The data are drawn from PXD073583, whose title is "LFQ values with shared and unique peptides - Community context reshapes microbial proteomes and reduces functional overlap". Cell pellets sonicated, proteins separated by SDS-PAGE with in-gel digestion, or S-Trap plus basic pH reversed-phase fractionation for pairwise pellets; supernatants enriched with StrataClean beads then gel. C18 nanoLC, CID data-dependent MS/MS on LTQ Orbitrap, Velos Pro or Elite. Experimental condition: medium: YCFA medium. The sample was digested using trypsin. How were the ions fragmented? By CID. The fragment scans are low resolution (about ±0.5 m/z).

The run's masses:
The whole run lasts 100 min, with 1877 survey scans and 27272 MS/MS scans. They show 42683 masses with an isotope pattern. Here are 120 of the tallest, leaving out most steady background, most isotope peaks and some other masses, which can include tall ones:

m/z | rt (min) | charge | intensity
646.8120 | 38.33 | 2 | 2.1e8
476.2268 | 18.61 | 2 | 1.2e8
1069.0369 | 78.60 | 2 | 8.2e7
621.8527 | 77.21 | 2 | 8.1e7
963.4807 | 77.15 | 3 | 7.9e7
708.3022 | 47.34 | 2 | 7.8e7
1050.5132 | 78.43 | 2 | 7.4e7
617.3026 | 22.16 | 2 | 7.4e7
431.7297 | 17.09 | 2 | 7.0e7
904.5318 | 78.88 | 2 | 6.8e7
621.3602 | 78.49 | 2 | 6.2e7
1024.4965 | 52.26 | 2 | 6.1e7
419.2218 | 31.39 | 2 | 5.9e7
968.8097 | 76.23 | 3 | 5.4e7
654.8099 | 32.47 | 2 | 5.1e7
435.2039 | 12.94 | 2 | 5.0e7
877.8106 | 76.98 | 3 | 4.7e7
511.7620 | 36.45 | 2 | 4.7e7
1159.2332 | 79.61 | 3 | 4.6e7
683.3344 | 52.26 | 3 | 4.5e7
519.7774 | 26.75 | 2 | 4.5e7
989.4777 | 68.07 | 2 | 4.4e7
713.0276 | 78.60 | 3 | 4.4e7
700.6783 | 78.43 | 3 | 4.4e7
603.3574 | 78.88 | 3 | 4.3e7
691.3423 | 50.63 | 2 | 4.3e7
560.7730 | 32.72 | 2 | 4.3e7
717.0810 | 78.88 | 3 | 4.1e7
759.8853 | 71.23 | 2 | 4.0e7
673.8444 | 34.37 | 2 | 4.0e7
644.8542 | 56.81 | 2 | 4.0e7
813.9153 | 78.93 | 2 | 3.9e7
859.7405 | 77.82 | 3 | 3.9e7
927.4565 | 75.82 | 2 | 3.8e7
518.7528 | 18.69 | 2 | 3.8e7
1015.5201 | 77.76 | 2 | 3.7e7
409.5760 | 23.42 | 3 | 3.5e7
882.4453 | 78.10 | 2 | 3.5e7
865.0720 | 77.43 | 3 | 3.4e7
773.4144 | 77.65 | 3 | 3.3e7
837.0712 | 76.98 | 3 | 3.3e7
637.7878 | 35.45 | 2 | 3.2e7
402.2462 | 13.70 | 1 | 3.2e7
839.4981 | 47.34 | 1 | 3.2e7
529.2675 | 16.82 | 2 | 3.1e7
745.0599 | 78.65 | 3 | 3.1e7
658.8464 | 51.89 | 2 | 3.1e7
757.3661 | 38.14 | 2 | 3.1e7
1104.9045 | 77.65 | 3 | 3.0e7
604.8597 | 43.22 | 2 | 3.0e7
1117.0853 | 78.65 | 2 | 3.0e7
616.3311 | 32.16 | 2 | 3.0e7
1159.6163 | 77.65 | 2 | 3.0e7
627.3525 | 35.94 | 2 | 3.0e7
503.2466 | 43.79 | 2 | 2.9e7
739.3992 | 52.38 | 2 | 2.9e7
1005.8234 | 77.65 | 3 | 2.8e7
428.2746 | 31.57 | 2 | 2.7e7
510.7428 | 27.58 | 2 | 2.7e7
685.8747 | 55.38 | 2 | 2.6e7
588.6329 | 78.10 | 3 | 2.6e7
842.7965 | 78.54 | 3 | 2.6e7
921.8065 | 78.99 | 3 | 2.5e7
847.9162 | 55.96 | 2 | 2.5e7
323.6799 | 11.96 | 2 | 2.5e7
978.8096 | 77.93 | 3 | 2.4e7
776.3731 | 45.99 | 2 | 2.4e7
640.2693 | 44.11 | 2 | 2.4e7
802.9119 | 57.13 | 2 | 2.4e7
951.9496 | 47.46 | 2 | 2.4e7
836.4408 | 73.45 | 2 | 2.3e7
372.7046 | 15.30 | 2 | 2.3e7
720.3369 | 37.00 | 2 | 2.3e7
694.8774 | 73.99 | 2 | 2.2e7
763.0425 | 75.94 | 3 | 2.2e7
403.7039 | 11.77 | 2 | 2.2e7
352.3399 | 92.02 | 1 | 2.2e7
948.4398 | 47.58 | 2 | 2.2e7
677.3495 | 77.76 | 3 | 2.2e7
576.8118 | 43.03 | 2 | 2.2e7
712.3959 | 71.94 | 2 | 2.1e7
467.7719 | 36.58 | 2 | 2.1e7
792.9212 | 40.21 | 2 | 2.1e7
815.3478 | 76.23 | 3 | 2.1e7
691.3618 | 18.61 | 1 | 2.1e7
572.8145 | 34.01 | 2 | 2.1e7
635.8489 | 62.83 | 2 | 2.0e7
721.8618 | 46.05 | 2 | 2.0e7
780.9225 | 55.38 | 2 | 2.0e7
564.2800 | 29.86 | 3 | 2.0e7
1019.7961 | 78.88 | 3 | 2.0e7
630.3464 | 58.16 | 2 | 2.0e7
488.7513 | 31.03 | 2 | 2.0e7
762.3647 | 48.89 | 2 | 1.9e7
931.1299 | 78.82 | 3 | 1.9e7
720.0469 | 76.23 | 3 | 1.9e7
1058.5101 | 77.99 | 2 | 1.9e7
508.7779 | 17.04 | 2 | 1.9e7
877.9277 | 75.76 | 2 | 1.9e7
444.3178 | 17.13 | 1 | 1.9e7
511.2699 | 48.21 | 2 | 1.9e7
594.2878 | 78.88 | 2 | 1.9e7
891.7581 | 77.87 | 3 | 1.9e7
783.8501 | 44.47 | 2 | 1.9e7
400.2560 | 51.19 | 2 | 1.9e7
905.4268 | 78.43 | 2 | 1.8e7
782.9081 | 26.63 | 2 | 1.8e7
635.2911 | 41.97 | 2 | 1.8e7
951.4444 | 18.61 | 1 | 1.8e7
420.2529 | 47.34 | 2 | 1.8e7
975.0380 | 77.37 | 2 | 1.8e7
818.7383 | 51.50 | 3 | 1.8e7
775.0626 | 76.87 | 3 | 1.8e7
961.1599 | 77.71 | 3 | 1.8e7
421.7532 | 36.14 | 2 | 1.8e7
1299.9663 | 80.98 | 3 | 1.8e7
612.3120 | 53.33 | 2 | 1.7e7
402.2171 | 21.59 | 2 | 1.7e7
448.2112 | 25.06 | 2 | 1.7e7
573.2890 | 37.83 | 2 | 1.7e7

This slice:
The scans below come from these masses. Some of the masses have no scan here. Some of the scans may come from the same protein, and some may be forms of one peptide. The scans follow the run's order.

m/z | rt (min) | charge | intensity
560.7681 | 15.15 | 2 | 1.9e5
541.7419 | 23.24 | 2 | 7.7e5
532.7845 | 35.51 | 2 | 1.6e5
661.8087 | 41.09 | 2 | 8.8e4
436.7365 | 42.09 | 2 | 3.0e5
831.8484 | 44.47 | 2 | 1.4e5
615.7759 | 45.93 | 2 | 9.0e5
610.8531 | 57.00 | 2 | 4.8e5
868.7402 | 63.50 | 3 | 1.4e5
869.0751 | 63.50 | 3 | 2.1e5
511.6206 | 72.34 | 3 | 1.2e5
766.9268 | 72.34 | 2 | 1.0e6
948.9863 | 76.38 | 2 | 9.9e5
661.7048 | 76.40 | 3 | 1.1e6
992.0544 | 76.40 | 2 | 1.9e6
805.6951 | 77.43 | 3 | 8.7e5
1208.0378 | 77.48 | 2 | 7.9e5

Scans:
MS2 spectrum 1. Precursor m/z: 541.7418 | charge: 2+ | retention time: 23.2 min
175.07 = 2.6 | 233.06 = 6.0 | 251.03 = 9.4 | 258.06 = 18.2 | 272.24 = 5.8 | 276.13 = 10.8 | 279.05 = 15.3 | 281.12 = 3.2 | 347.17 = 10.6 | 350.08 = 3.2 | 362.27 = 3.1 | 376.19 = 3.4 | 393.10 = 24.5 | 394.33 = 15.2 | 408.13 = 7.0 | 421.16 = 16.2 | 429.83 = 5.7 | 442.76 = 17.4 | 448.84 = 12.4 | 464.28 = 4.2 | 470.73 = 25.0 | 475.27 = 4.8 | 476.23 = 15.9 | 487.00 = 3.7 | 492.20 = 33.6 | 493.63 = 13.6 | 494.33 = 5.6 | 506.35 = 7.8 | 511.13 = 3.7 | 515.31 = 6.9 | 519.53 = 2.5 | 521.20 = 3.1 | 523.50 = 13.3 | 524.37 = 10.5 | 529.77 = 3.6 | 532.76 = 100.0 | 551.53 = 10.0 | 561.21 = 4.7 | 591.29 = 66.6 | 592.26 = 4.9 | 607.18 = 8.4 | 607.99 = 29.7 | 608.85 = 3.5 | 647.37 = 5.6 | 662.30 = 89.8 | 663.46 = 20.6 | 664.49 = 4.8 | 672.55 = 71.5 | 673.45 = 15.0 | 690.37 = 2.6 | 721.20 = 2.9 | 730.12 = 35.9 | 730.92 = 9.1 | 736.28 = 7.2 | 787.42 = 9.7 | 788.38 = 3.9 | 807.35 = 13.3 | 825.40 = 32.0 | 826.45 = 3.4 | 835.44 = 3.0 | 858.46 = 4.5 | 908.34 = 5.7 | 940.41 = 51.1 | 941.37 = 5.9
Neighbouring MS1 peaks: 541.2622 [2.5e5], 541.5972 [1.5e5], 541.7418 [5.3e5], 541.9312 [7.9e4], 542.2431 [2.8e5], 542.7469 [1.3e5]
Matches:
1. AADYADEATR, 99%
Peak assignments: 532.76 -> precursor-H2O++ | 662.30 -> y6+ | 591.29 -> y5+ | 940.41 -> y8+ | 492.20 -> b5+ | 825.40 -> y7+ | 470.73 -> y8++ | 393.10 -> a4+ | 663.46 -> y6+ iso1 | 258.06 -> b3+ | 421.16 -> b4+ | 476.23 -> y4+ | 807.35 -> b8+ | 276.13 -> y2+ | 347.17 -> y3+ | 607.18 -> b6+ | 506.35 -> y9++ | 736.28 -> b7+ | 941.37 -> y8+ iso1 | 908.34 -> b9+ | 592.26 -> y5+ iso1 | 826.45 -> y7+ iso1 | 175.07 -> y1+

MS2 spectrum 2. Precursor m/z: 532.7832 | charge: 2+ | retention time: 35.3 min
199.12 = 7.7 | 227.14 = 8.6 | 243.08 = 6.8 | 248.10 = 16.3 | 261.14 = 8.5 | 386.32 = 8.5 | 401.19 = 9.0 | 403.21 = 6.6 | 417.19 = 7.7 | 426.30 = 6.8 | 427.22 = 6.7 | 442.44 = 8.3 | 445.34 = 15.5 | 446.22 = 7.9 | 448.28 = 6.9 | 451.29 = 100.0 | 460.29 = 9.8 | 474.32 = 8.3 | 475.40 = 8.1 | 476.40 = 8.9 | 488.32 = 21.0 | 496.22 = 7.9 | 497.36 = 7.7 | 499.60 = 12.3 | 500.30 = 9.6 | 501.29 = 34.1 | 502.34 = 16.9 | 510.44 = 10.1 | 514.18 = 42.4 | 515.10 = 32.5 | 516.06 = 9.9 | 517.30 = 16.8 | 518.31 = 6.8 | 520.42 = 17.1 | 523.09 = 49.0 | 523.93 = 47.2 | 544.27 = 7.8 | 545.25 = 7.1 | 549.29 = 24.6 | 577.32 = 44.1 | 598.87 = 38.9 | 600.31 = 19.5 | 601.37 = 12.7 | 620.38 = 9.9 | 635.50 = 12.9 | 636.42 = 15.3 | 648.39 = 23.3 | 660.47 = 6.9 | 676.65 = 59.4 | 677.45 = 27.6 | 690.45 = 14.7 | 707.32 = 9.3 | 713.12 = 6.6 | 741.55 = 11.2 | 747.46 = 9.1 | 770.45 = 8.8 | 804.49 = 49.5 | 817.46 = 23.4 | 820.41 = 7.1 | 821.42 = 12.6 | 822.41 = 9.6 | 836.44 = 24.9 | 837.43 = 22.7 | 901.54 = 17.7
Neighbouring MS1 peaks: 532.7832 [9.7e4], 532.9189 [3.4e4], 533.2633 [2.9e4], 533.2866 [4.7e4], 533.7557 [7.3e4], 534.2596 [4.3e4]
Matches:
1. YPNITVETK, 99%
Peak assignments: 451.29 -> y8++ | 804.49 -> y7+ | 577.32 -> y5+ | 817.46 -> b7+ | 488.32 -> b4+ | 901.54 -> y8+ | 248.10 -> y2+ | 690.45 -> y6+ | 460.29 -> a4+ | 476.40 -> y4+ | 261.14 -> b2+ | 660.47 -> a6+ | 243.08 -> b2-H2O+

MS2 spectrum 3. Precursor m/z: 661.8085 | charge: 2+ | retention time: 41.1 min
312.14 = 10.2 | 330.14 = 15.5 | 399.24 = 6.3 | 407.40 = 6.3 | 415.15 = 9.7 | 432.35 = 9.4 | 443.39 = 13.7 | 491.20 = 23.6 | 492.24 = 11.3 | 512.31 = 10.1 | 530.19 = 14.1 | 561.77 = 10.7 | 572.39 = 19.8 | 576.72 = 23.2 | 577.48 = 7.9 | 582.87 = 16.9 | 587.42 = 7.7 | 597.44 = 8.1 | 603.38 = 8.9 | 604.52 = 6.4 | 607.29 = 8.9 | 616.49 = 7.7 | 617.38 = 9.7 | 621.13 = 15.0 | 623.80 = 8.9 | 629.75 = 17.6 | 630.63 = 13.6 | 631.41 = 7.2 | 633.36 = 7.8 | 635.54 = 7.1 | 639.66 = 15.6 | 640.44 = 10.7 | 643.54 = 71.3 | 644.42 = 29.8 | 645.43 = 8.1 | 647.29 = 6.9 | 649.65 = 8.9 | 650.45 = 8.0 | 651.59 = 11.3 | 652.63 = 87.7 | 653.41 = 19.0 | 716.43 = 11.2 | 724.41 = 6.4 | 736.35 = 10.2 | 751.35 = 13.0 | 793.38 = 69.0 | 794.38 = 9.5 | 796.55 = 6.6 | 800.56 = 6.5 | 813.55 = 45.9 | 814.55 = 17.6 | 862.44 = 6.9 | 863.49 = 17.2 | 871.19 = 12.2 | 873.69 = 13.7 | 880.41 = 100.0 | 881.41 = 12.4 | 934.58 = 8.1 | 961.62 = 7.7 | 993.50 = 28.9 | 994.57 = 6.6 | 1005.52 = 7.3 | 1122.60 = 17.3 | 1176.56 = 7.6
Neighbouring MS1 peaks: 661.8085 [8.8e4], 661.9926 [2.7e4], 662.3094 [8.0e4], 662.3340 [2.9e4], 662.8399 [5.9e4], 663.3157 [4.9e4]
Matches:
1. LSELSGDEDVMK, 99%
Peak assignments: 880.41 -> y8+ | 652.63 -> precursor-H2O++ | 793.38 -> y7+ | 993.50 -> y9+ | 1122.60 -> y10+ | 330.14 -> b3+ | 621.13 -> y5+ | 530.19 -> b5+ | 443.39 -> b4+ | 881.41 -> y8+ iso1 | 561.77 -> y10++ | 736.35 -> y6+ | 312.14 -> b3-H2O+ | 512.31 -> b5-H2O+ | 415.15 -> a4+ | 794.38 -> y7+ iso1 | 603.38 -> y5-H2O+ | 587.42 -> b6+ | 1176.56 -> b11+ | 862.44 -> y8-H2O+ | 994.57 -> y9+ iso1

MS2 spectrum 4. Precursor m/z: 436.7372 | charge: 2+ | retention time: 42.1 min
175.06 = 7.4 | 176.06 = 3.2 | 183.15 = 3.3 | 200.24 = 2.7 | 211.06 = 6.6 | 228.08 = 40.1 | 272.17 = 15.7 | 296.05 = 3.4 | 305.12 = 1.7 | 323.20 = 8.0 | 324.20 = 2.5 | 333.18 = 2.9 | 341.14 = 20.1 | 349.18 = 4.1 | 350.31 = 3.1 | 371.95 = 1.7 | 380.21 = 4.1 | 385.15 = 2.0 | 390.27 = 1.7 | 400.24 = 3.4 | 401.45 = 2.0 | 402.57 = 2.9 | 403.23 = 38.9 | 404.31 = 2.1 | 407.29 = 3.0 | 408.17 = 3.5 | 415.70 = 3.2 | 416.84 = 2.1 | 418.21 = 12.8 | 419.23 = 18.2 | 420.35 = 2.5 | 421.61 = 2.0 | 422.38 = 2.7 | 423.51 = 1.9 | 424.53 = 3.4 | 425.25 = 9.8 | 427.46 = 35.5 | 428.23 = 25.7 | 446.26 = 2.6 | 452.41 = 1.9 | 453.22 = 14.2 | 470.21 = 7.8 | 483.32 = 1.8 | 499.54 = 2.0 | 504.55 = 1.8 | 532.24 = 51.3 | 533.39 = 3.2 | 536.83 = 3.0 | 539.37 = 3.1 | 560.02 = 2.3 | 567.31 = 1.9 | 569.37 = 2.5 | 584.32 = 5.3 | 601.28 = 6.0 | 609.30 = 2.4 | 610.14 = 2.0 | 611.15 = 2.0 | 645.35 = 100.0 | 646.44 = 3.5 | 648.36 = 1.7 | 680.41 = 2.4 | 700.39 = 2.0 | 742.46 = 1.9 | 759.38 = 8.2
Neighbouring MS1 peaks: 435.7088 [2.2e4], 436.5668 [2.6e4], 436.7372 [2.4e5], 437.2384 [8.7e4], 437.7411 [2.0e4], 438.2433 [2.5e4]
Matches:
1. LNLEMPR, 99%
Peak assignments: 645.35 -> y5+ | 532.24 -> y4+ | 228.08 -> b2+ | 403.23 -> y3+ | 427.46 -> precursor-H2O++ | 341.14 -> b3+ | 272.17 -> y2+ | 453.22 -> b4-NH3+ | 759.38 -> y6+ | 470.21 -> b4+ | 175.06 -> y1+ | 211.06 -> b2-NH3+ | 601.28 -> b5+ | 584.32 -> b5-NH3+ | 380.21 -> y6++ | 646.44 -> y5+ iso1 | 533.39 -> y4+ iso1 | 680.41 -> b6-H2O+ | 404.31 -> y3+ iso1

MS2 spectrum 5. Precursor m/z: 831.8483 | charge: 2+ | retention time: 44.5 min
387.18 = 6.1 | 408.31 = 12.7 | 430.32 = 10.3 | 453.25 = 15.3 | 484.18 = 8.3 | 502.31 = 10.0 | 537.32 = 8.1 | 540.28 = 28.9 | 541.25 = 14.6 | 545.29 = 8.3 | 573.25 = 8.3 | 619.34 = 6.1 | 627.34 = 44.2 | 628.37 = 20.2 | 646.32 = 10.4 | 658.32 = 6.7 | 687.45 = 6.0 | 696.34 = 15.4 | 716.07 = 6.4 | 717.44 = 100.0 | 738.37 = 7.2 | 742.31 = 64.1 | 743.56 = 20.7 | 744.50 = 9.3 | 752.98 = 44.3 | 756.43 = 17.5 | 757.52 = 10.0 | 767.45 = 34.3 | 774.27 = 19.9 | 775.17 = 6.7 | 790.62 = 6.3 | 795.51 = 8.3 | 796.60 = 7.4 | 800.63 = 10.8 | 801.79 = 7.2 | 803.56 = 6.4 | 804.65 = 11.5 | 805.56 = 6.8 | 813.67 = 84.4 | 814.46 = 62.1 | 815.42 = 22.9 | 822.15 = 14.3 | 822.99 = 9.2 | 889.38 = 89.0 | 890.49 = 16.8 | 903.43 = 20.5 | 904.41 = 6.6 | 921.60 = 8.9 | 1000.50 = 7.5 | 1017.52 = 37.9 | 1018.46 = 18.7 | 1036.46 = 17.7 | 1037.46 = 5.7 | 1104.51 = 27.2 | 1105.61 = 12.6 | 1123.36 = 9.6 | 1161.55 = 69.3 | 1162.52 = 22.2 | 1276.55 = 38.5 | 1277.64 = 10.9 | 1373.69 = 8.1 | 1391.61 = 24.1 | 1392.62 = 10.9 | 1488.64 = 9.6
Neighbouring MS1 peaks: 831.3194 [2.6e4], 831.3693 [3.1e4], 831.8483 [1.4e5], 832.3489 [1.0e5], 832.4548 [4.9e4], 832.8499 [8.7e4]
Matches:
1. GTLDDGSQFDSSYDR, 99%
Peak assignments: 889.38 -> y7+ | 1161.55 -> y10+ | 742.31 -> y6+ | 752.98 -> y13++ | 627.34 -> y5+ | 1276.55 -> y11+ | 1017.52 -> y8+ | 540.28 -> y4+ | 1104.51 -> y9+ | 1391.61 -> y12+ | 1162.52 -> y10+ iso1 | 903.43 -> b9-H2O+ | 628.37 -> y5+ iso1 | 774.27 -> b8+ | 1036.46 -> b10+ | 756.43 -> b8-H2O+ | 890.49 -> y7+ iso1 | 696.34 -> y12++ | 453.25 -> y3+ | 1105.61 -> y9+ iso1 | 1277.64 -> y11+ iso1 | 1392.62 -> y12+ iso1 | 646.32 -> b7+ | 502.31 -> b5+ | 757.52 -> b8-H2O+ iso1 | 1488.64 -> b14+ | 1123.36 -> b11+ | 484.18 -> b5-H2O+ | 1000.50 -> y8-NH3+ | 775.17 -> b8+ iso1 | 803.56 -> y14++ | 387.18 -> b4+ | 1037.46 -> b10+ iso1

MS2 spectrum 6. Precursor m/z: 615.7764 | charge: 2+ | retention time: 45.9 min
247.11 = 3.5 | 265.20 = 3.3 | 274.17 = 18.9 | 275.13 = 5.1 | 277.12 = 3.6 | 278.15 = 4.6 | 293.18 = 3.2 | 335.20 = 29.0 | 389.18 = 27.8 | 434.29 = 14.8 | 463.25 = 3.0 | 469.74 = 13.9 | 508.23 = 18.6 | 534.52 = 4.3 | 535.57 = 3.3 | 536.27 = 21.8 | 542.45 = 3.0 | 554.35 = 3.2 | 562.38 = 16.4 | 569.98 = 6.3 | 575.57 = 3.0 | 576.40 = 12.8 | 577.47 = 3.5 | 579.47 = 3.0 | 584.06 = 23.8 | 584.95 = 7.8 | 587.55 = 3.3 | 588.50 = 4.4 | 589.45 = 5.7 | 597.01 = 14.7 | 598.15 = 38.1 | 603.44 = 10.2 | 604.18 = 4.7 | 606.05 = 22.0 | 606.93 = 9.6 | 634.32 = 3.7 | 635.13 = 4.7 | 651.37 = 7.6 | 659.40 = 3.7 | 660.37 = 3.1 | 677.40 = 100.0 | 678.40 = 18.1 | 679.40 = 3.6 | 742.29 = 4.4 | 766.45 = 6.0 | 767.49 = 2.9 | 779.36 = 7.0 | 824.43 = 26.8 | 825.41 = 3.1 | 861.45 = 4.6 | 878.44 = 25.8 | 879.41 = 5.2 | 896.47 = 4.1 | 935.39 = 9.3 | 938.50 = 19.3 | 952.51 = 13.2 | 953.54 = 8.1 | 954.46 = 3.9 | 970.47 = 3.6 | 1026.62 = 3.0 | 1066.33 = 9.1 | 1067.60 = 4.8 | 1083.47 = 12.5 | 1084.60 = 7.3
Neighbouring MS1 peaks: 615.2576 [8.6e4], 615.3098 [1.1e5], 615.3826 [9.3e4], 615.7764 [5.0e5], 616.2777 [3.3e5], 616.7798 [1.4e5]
Matches:
1. EYNFDQVGMK, 99%
Peak assignments: 677.40 -> y6+ | 335.20 -> y3+ | 389.18 -> b3-H2O+ | 824.43 -> y7+ | 878.44 -> b7-H2O+ | 536.27 -> b4-H2O+ | 938.50 -> y8+ | 678.40 -> y6+ iso1 | 562.38 -> y5+ | 434.29 -> y4+ | 469.74 -> y8++ | 1083.47 -> y9-H2O+ | 935.39 -> b8-H2O+ | 651.37 -> b5-H2O+ | 779.36 -> b6-H2O+ | 278.15 -> y2+ | 896.47 -> b7+ | 659.40 -> y6-H2O+ | 265.20 -> a2+ | 293.18 -> b2+ | 554.35 -> b4+ | 825.41 -> y7+ iso1

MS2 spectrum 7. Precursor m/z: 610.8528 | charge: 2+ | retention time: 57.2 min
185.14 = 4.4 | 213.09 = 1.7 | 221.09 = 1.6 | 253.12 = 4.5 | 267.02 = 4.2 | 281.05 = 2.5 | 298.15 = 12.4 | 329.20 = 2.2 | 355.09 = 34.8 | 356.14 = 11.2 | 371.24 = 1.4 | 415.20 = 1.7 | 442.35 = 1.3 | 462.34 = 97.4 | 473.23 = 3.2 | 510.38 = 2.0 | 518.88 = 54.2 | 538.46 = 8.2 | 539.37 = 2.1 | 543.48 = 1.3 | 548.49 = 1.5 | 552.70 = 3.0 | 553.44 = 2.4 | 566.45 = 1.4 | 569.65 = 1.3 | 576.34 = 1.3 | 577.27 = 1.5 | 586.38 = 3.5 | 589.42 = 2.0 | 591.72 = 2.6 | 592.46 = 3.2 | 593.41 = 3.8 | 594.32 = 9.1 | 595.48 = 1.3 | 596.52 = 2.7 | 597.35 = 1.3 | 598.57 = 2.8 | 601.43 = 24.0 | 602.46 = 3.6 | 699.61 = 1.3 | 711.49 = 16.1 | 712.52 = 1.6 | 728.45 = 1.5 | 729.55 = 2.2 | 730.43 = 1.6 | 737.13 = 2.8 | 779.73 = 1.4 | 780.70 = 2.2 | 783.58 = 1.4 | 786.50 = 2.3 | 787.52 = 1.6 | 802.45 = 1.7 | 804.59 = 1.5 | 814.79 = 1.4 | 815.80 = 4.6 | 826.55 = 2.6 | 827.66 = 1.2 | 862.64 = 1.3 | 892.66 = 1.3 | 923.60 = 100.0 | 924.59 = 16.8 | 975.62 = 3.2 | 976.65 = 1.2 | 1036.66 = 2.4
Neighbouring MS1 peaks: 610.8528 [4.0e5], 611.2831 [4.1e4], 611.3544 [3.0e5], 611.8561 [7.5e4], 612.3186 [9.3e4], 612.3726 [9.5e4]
Matches:
1. ALLPDPATLGPR, 99%
Peak assignments: 923.60 -> y9+ | 462.34 -> y9++ | 518.88 -> y10++ | 924.59 -> y9+ iso1 | 711.49 -> y7+ | 298.15 -> b3+ | 185.14 -> b2+ | 596.52 -> y6-H2O+ | 826.55 -> y8+ | 1036.66 -> y10+ | 329.20 -> y3+ | 712.52 -> y7+ iso1 | 827.66 -> y8+ iso1

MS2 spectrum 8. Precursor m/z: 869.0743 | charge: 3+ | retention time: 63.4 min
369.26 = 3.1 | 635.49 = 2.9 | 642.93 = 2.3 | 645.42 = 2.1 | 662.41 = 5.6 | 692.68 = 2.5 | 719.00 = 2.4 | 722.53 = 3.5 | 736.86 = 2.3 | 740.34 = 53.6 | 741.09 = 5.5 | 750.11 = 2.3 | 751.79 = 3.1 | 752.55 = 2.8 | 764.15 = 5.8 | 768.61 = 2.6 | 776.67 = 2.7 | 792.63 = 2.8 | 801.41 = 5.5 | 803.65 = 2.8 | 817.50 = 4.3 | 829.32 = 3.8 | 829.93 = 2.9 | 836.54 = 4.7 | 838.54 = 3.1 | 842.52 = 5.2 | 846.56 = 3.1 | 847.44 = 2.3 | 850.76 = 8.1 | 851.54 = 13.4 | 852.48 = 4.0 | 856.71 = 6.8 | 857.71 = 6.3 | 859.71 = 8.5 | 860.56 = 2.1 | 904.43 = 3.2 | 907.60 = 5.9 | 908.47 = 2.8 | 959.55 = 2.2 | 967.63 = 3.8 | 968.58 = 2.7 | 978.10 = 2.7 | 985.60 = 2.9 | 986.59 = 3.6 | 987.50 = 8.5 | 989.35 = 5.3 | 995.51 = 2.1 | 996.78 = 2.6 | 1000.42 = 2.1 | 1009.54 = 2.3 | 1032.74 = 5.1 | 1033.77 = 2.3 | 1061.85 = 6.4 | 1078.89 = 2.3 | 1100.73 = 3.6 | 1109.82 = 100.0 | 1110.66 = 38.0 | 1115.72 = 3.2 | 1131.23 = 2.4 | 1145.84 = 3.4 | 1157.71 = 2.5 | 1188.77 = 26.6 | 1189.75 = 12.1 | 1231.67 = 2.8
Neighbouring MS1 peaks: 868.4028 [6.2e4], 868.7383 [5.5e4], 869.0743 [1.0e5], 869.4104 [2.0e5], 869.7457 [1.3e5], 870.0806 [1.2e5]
Matches:
1. EVSAPGSYWEDGHWVEIPAM[Oxidation]SIK via the M+1 peak, 99%
Peak assignments: 1109.82 -> y19++ | 740.34 -> y19+++ | 1188.77 -> y21++ | 850.76 -> b15++ | 907.60 -> y15++ | 662.41 -> y6+ | 801.41 -> b14++ | 904.43 -> y8+

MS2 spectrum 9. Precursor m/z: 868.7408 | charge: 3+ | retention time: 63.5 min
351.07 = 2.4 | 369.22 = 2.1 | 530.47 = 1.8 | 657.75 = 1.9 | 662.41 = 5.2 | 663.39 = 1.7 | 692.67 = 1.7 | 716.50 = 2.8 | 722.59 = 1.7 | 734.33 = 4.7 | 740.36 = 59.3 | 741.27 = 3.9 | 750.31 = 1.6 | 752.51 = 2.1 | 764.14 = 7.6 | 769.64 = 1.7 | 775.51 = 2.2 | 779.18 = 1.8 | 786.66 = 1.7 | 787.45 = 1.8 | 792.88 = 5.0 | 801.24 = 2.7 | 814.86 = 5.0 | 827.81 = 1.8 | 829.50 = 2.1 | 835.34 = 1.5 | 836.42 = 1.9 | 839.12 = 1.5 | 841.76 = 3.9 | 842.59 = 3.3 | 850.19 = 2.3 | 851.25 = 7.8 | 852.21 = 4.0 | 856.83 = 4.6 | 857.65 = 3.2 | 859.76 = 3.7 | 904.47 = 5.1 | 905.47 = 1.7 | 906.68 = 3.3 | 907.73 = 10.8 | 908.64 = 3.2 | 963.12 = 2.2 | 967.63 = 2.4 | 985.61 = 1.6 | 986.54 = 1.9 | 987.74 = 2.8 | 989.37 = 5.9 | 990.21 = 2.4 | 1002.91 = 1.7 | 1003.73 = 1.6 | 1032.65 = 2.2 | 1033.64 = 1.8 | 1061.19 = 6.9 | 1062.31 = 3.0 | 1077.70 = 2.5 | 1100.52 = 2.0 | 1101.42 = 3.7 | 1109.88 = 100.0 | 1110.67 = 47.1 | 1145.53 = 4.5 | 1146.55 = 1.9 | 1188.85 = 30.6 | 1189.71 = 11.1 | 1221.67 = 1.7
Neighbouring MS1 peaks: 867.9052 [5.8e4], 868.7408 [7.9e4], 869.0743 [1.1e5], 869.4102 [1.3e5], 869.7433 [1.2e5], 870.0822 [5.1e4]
Matches:
1. EVSAPGSYWEDGHWVEIPAM[Oxidation]SIK, 99%
Peak assignments: 1109.88 -> y19++ | 740.36 -> y19+++ | 1188.85 -> y21++ | 907.73 -> y15++ | 1061.19 -> y18++ | 662.41 -> y6+ | 904.47 -> y8+ | 1032.65 -> y17++ | 775.51 -> y7+ | 369.22 -> b4-H2O+ | 905.47 -> y8+ iso1 | 663.39 -> y6+ iso1

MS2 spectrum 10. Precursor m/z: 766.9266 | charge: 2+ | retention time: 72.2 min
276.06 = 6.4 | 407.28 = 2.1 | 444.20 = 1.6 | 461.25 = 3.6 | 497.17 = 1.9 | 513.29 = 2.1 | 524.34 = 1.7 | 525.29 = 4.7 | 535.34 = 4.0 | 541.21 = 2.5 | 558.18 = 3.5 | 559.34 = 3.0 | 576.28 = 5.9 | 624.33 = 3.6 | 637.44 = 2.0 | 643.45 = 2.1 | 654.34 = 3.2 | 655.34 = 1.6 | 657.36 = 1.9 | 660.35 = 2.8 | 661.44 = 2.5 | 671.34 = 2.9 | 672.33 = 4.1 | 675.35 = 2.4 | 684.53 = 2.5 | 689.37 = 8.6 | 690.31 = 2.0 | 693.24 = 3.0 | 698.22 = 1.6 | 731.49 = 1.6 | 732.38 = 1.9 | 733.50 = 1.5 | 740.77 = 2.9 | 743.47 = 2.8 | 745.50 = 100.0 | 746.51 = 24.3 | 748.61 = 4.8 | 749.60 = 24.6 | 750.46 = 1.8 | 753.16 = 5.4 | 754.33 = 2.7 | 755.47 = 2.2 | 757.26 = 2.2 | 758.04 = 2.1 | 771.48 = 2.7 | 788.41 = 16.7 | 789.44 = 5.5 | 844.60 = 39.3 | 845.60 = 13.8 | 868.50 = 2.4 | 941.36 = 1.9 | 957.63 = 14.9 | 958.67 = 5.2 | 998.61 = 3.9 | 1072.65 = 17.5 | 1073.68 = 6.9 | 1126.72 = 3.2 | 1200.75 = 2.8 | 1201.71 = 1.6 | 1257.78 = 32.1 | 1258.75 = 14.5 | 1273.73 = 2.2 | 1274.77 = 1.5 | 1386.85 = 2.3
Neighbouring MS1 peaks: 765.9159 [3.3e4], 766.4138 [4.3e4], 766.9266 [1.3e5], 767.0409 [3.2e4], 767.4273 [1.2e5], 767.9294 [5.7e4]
Matches:
1. FQGQDIVPIQFLK, 99%
Peak assignments: 745.50 -> y6+ | 844.60 -> y7+ | 1257.78 -> y11+ | 746.51 -> y6+ iso1 | 1072.65 -> y9+ | 788.41 -> b7+ | 957.63 -> y8+ | 1258.75 -> y11+ iso1 | 845.60 -> y7+ iso1 | 689.37 -> b6+ | 1073.68 -> y9+ iso1 | 276.06 -> b2+ | 576.28 -> b5+ | 789.44 -> b7+ iso1 | 958.67 -> y8+ iso1 | 672.33 -> b6-NH3+ | 535.34 -> y4+ | 998.61 -> b9+ | 461.25 -> b4+ | 558.18 -> b5-H2O+ | 1126.72 -> b10+ | 671.34 -> b6-H2O+ | 1200.75 -> y10+ | 771.48 -> b7-NH3+ | 868.50 -> b8-NH3+ | 1386.85 -> b12+ | 1273.73 -> b11+ | 407.28 -> y3+ | 690.31 -> b6+ iso1 | 444.20 -> b4-NH3+ | 1201.71 -> y10+ iso1 | 1274.77 -> b11+ iso1

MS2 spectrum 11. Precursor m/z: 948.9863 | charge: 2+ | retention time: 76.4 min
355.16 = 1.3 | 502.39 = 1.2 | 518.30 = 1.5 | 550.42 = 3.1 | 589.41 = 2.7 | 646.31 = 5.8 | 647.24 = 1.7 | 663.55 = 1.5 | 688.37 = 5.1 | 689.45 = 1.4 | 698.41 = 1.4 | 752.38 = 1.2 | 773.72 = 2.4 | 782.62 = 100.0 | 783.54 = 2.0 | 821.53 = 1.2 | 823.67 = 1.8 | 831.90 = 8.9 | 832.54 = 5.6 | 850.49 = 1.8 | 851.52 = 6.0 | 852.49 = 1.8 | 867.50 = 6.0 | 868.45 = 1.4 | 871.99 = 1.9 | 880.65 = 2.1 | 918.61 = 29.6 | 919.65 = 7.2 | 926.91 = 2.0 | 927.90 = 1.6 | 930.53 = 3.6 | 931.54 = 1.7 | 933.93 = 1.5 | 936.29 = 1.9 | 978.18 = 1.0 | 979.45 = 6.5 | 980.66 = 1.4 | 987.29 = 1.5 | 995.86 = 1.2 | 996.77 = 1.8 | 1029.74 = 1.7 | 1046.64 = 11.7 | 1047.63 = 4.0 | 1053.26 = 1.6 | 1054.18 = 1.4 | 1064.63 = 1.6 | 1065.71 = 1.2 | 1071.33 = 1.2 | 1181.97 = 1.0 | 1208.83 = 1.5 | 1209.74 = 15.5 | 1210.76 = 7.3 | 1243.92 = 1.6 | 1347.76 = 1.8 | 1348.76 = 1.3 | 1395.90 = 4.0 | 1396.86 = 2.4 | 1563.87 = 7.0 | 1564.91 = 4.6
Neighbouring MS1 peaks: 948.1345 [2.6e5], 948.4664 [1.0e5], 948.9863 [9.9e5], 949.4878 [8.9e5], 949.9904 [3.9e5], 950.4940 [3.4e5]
Matches:
1. YAVPAWYQPSAIFIDR, 99%
Peak assignments: 782.62 -> y13++ | 918.61 -> y8+ | 1209.74 -> y10+ | 1046.64 -> y9+ | 831.90 -> y14++ | 1210.76 -> y10+ iso1 | 919.65 -> y8+ iso1 | 1563.87 -> y13+ | 979.45 -> b8+ | 851.52 -> b7+ | 867.50 -> y15++ | 646.31 -> y5-NH3+ | 688.37 -> b6+ | 1564.91 -> y13+ iso1 | 1395.90 -> y11+ | 1047.63 -> y9+ iso1 | 550.42 -> y4+ | 1396.86 -> y11+ iso1 | 773.72 -> y13-H2O++ | 1347.76 -> b12+ | 852.49 -> b7+ iso1 | 647.24 -> y5-NH3+ iso1 | 689.45 -> b6+ iso1 | 1348.76 -> b12+ iso1 | 821.53 -> y7+

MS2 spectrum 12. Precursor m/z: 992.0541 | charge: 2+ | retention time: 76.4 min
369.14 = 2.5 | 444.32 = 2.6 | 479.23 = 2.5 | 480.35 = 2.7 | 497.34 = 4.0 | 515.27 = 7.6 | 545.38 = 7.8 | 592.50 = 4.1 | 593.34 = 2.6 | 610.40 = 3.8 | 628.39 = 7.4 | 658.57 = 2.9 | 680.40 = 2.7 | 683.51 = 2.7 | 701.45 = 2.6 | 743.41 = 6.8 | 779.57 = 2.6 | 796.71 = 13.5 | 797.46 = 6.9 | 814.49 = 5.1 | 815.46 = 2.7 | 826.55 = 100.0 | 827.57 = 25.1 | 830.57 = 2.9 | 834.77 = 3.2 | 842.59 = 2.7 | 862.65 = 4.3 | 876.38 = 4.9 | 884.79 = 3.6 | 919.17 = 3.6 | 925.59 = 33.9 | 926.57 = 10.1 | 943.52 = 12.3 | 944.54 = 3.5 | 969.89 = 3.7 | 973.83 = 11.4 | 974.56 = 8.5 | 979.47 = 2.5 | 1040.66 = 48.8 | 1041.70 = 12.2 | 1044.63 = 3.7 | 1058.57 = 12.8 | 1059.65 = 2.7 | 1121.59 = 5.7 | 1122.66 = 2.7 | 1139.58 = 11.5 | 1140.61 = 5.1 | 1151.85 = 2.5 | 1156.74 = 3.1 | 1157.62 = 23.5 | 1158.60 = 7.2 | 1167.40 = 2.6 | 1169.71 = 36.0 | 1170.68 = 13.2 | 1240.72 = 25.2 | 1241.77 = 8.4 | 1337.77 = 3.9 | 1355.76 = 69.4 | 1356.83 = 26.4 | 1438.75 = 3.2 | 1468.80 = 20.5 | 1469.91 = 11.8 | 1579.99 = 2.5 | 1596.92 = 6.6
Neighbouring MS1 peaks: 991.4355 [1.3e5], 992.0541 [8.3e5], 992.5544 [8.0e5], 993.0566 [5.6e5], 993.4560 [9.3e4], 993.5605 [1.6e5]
Matches:
1. ITTAQIDAEDVPALTALIK, 99%
Peak assignments: 826.55 -> y8+ | 1355.76 -> y13+ | 1040.66 -> y10+ | 1169.71 -> y11+ | 925.59 -> y9+ | 1356.83 -> y13+ iso1 | 1240.72 -> y12+ | 827.57 -> y8+ iso1 | 1157.62 -> b11+ | 1468.80 -> y14+ | 1170.68 -> y11+ iso1 | 1058.57 -> b10+ | 943.52 -> b9+ | 1041.70 -> y10+ iso1 | 1469.91 -> y14+ iso1 | 1139.58 -> b11-H2O+ | 926.57 -> y9+ iso1 | 1241.77 -> y12+ iso1 | 545.38 -> y5+ | 515.27 -> b5+ | 628.39 -> b6+ | 1158.60 -> b11+ iso1 | 797.46 -> b8-NH3+ | 743.41 -> b7+ | 1596.92 -> y15+ | 814.49 -> b8+ | 497.34 -> b5-H2O+ | 1337.77 -> y13-H2O+ | 610.40 -> b6-H2O+ | 944.54 -> b9+ iso1 | 1438.75 -> b14+ | 658.57 -> y6+ | 1059.65 -> b10+ iso1 | 815.46 -> b8+ iso1 | 444.32 -> y4+ | 369.14 -> b4-H2O+

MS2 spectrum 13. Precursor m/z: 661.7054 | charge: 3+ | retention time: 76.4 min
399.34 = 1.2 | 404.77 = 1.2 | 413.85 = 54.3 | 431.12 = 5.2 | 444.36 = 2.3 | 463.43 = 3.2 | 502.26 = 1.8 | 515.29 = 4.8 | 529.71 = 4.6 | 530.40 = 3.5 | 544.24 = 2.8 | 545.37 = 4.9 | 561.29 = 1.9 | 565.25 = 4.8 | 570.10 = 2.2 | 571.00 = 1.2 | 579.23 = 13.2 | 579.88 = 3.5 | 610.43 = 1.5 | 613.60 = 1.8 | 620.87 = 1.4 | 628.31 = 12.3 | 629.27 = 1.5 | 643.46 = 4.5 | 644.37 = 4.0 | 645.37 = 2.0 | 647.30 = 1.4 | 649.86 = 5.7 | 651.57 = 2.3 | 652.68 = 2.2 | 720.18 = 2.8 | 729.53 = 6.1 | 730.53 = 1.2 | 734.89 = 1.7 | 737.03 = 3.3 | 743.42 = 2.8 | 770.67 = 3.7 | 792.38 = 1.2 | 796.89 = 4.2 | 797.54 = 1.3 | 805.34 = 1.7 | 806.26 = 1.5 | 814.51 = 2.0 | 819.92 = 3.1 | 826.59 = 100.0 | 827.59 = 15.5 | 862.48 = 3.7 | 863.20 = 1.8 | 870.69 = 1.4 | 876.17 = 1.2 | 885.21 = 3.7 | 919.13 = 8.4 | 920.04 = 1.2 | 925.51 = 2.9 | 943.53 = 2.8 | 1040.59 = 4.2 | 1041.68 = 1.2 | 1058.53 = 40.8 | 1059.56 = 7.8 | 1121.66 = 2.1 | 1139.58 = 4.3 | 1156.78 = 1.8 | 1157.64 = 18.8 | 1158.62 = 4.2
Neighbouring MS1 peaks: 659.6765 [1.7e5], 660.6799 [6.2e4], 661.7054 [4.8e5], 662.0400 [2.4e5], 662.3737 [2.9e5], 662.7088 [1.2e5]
The same neutral mass as scan 12, in a different charge state and at about the same time. Shared peaks include scan 12's b7+, b8+, b9+, b10+, b11+, y4+, y5+ and y8+.
Matches:
1. ITTAQIDAEDVPALTALIK, 99%
Peak assignments: 826.59 -> y8+ | 413.85 -> y8++ | 1058.53 -> b10+ | 1157.64 -> b11+ | 827.59 -> y8+ iso1 | 579.23 -> b11++ | 919.13 -> b18++ | 1059.56 -> b10+ iso1 | 729.53 -> y7+ | 545.37 -> y5+ | 515.29 -> b5+ | 1139.58 -> b11-H2O+ | 796.89 -> b16-H2O++ | 1158.62 -> b11+ iso1 | 885.21 -> y17++ | 862.48 -> b17++ | 943.53 -> b9+ | 743.42 -> b7+ | 444.36 -> y4+ | 814.51 -> b8+ | 730.53 -> y7+ iso1

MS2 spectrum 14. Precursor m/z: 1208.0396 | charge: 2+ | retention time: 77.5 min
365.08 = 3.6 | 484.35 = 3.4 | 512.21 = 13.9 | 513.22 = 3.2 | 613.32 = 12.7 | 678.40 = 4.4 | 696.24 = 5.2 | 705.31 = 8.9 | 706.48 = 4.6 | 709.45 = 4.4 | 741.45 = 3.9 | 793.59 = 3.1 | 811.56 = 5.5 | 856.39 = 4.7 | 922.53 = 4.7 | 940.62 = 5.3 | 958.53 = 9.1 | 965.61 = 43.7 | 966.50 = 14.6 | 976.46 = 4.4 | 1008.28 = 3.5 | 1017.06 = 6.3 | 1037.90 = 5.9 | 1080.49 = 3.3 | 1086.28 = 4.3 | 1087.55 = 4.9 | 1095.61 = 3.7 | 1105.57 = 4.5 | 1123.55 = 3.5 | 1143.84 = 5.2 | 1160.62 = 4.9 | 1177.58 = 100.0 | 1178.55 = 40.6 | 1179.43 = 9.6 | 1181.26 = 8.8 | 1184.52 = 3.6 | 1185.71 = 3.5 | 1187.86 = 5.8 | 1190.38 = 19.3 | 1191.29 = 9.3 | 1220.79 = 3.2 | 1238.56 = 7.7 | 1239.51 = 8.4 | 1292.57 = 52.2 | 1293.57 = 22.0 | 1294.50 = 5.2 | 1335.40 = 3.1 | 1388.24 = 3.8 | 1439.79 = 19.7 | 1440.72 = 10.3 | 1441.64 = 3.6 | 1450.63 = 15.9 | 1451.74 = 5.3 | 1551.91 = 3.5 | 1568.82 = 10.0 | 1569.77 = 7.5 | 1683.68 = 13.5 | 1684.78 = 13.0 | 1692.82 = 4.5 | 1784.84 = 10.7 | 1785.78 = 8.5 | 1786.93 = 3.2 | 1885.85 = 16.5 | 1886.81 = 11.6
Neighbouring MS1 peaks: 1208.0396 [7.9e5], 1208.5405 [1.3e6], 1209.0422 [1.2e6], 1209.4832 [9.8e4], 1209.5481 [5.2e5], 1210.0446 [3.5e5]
Matches:
1. EPGVFTTDEFDPDPYMEALNK, 99%
Peak assignments: 1177.58 -> y10+ | 1292.57 -> y11+ | 965.61 -> y8+ | 1178.55 -> y10+ iso1 | 1293.57 -> y11+ iso1 | 1439.79 -> y12+ | 1885.85 -> y16+ | 1450.63 -> b13+ | 966.50 -> y8+ iso1 | 512.21 -> b5-H2O+ | 1683.68 -> y14+ | 1684.78 -> y14+ iso1 | 613.32 -> b6-H2O+ | 1886.81 -> y16+ iso1 | 1784.84 -> y15+ | 1440.72 -> y12+ iso1 | 1568.82 -> y13+ | 958.53 -> b9-H2O+ | 705.31 -> y6+ | 1785.78 -> y15+ iso1 | 1238.56 -> b11+ | 1569.77 -> y13+ iso1 | 1017.06 -> y17++ | 1451.74 -> b13+ iso1 | 1143.84 -> y20++ | 1160.62 -> y10-NH3+ | 706.48 -> y6+ iso1 | 1692.82 -> b15-H2O+ | 1105.57 -> b10-H2O+ | 976.46 -> b9+ | 365.08 -> b4-H2O+ | 1123.55 -> b10+ | 1080.49 -> y9+ | 513.22 -> b5-H2O+ iso1 | 1335.40 -> b12+

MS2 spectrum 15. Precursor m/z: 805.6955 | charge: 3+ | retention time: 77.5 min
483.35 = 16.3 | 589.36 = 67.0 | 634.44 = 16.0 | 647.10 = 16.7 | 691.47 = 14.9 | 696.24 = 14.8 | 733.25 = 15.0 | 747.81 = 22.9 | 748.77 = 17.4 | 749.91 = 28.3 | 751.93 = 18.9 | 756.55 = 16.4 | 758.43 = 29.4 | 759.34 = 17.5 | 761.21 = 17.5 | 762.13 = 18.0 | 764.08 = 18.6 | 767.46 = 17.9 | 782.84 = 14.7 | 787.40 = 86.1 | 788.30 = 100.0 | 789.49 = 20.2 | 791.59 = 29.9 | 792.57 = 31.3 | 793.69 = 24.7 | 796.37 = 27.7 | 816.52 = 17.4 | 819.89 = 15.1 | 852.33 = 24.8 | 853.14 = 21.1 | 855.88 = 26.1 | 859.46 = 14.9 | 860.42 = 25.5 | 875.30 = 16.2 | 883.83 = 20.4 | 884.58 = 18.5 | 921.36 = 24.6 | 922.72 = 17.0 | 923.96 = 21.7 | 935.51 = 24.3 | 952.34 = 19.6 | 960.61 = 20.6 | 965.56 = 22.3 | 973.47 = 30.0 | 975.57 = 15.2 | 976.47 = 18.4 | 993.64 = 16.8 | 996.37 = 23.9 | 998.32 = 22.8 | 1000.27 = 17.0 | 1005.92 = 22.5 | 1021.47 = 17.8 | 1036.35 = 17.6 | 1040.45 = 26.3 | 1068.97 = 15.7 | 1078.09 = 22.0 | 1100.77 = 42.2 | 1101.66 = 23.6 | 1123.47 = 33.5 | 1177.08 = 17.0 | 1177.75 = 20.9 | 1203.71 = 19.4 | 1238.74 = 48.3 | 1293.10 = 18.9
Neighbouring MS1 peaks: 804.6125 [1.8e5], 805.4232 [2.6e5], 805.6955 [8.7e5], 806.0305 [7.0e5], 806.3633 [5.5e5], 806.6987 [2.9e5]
Same neutral mass as scan 14, at another charge and at about the same time. The peaks in common include that scan's b9+, b10+, b11+, y8+ and y10+.
Matches:
1. EPGVFTTDEFDPDPYMEALNK, 60%
Peak assignments: 589.36 -> y10++ | 1238.74 -> b11+ | 1123.47 -> b10+ | 855.88 -> b15++ | 921.36 -> b16++ | 965.56 -> y8+ | 1078.09 -> b19++ | 1177.75 -> y10+ | 976.47 -> b9+ | 1021.47 -> b18++ | 647.10 -> y11++

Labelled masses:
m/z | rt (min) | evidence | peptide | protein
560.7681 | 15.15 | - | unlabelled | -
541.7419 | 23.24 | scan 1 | AADYADEATR | Multiple sugar transport system substrate-binding protein (A0A1M5YHI3)
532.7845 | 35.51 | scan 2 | YPNITVETK | Multiple sugar transport system substrate-binding protein (A0A1M5YHI3)
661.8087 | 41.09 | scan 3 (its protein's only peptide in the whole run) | LSELSGDEDVMK | alpha-L-rhamnosidase (A0A1M5WRS6) (rests on one peptide)
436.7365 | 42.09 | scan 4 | LNLEMPR | Multiple sugar transport system substrate-binding protein (A0A1M5YHI3)
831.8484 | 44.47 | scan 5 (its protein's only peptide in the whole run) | GTLDDGSQFDSSYDR | peptidylprolyl isomerase (A0A1M5Z2U0) (rests on one peptide)
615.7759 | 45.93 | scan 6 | EYNFDQVGMK | Saccharopine dehydrogenase (NAD+, L-lysine forming) (A0A1M5UVC7)
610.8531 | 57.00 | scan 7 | ALLPDPATLGPR | Saccharopine dehydrogenase (NAD+, L-lysine forming) (A0A1M5UVC7)
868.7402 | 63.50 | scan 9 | EVSAPGSYWEDGHWVEIPAM[Oxidation]SIK | Saccharopine dehydrogenase (NAD+, L-lysine forming) (A0A1M5UVC7)
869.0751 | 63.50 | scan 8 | EVSAPGSYWEDGHWVEIPAM[Oxidation]SIK via the M+1 peak | Saccharopine dehydrogenase (NAD+, L-lysine forming) (A0A1M5UVC7)
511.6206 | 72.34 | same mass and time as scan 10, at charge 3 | FQGQDIVPIQFLK | Saccharopine dehydrogenase (NAD+, L-lysine forming) (A0A1M5UVC7)
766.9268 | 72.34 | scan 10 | FQGQDIVPIQFLK | Saccharopine dehydrogenase (NAD+, L-lysine forming) (A0A1M5UVC7)
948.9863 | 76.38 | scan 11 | YAVPAWYQPSAIFIDR | Multiple sugar transport system substrate-binding protein (A0A1M5YHI3)
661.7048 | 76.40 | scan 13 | ITTAQIDAEDVPALTALIK | Saccharopine dehydrogenase (NAD+, L-lysine forming) (A0A1M5UVC7)
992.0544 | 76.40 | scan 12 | ITTAQIDAEDVPALTALIK | Saccharopine dehydrogenase (NAD+, L-lysine forming) (A0A1M5UVC7)
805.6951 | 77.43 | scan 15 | EPGVFTTDEFDPDPYMEALNK (uncertain) | Saccharopine dehydrogenase (NAD+, L-lysine forming) (A0A1M5UVC7), if the peptide is right
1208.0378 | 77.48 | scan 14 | EPGVFTTDEFDPDPYMEALNK | Saccharopine dehydrogenase (NAD+, L-lysine forming) (A0A1M5UVC7)

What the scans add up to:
- Scans 1, 2, 4 and 11: 4 peptides of Multiple sugar transport system substrate-binding protein (SAMN02745229_01490, A0A1M5YHI3, Butyrivibrio fibrisolvens). These scans cover residues 75-83, 153-168, 174-180 and 469-478 of its 517 residues.
- Scans 6, 7, 8, 9, 10, 12, 13 and 14: 6 peptides of Saccharopine dehydrogenase (NAD+, L-lysine forming) (SAMN02745229_00758, A0A1M5UVC7, Butyrivibrio fibrisolvens). These scans cover residues 55-73, 210-232, 234-243, 296-320 and 384-404 of its 419 residues. Scan 15 may belong here too.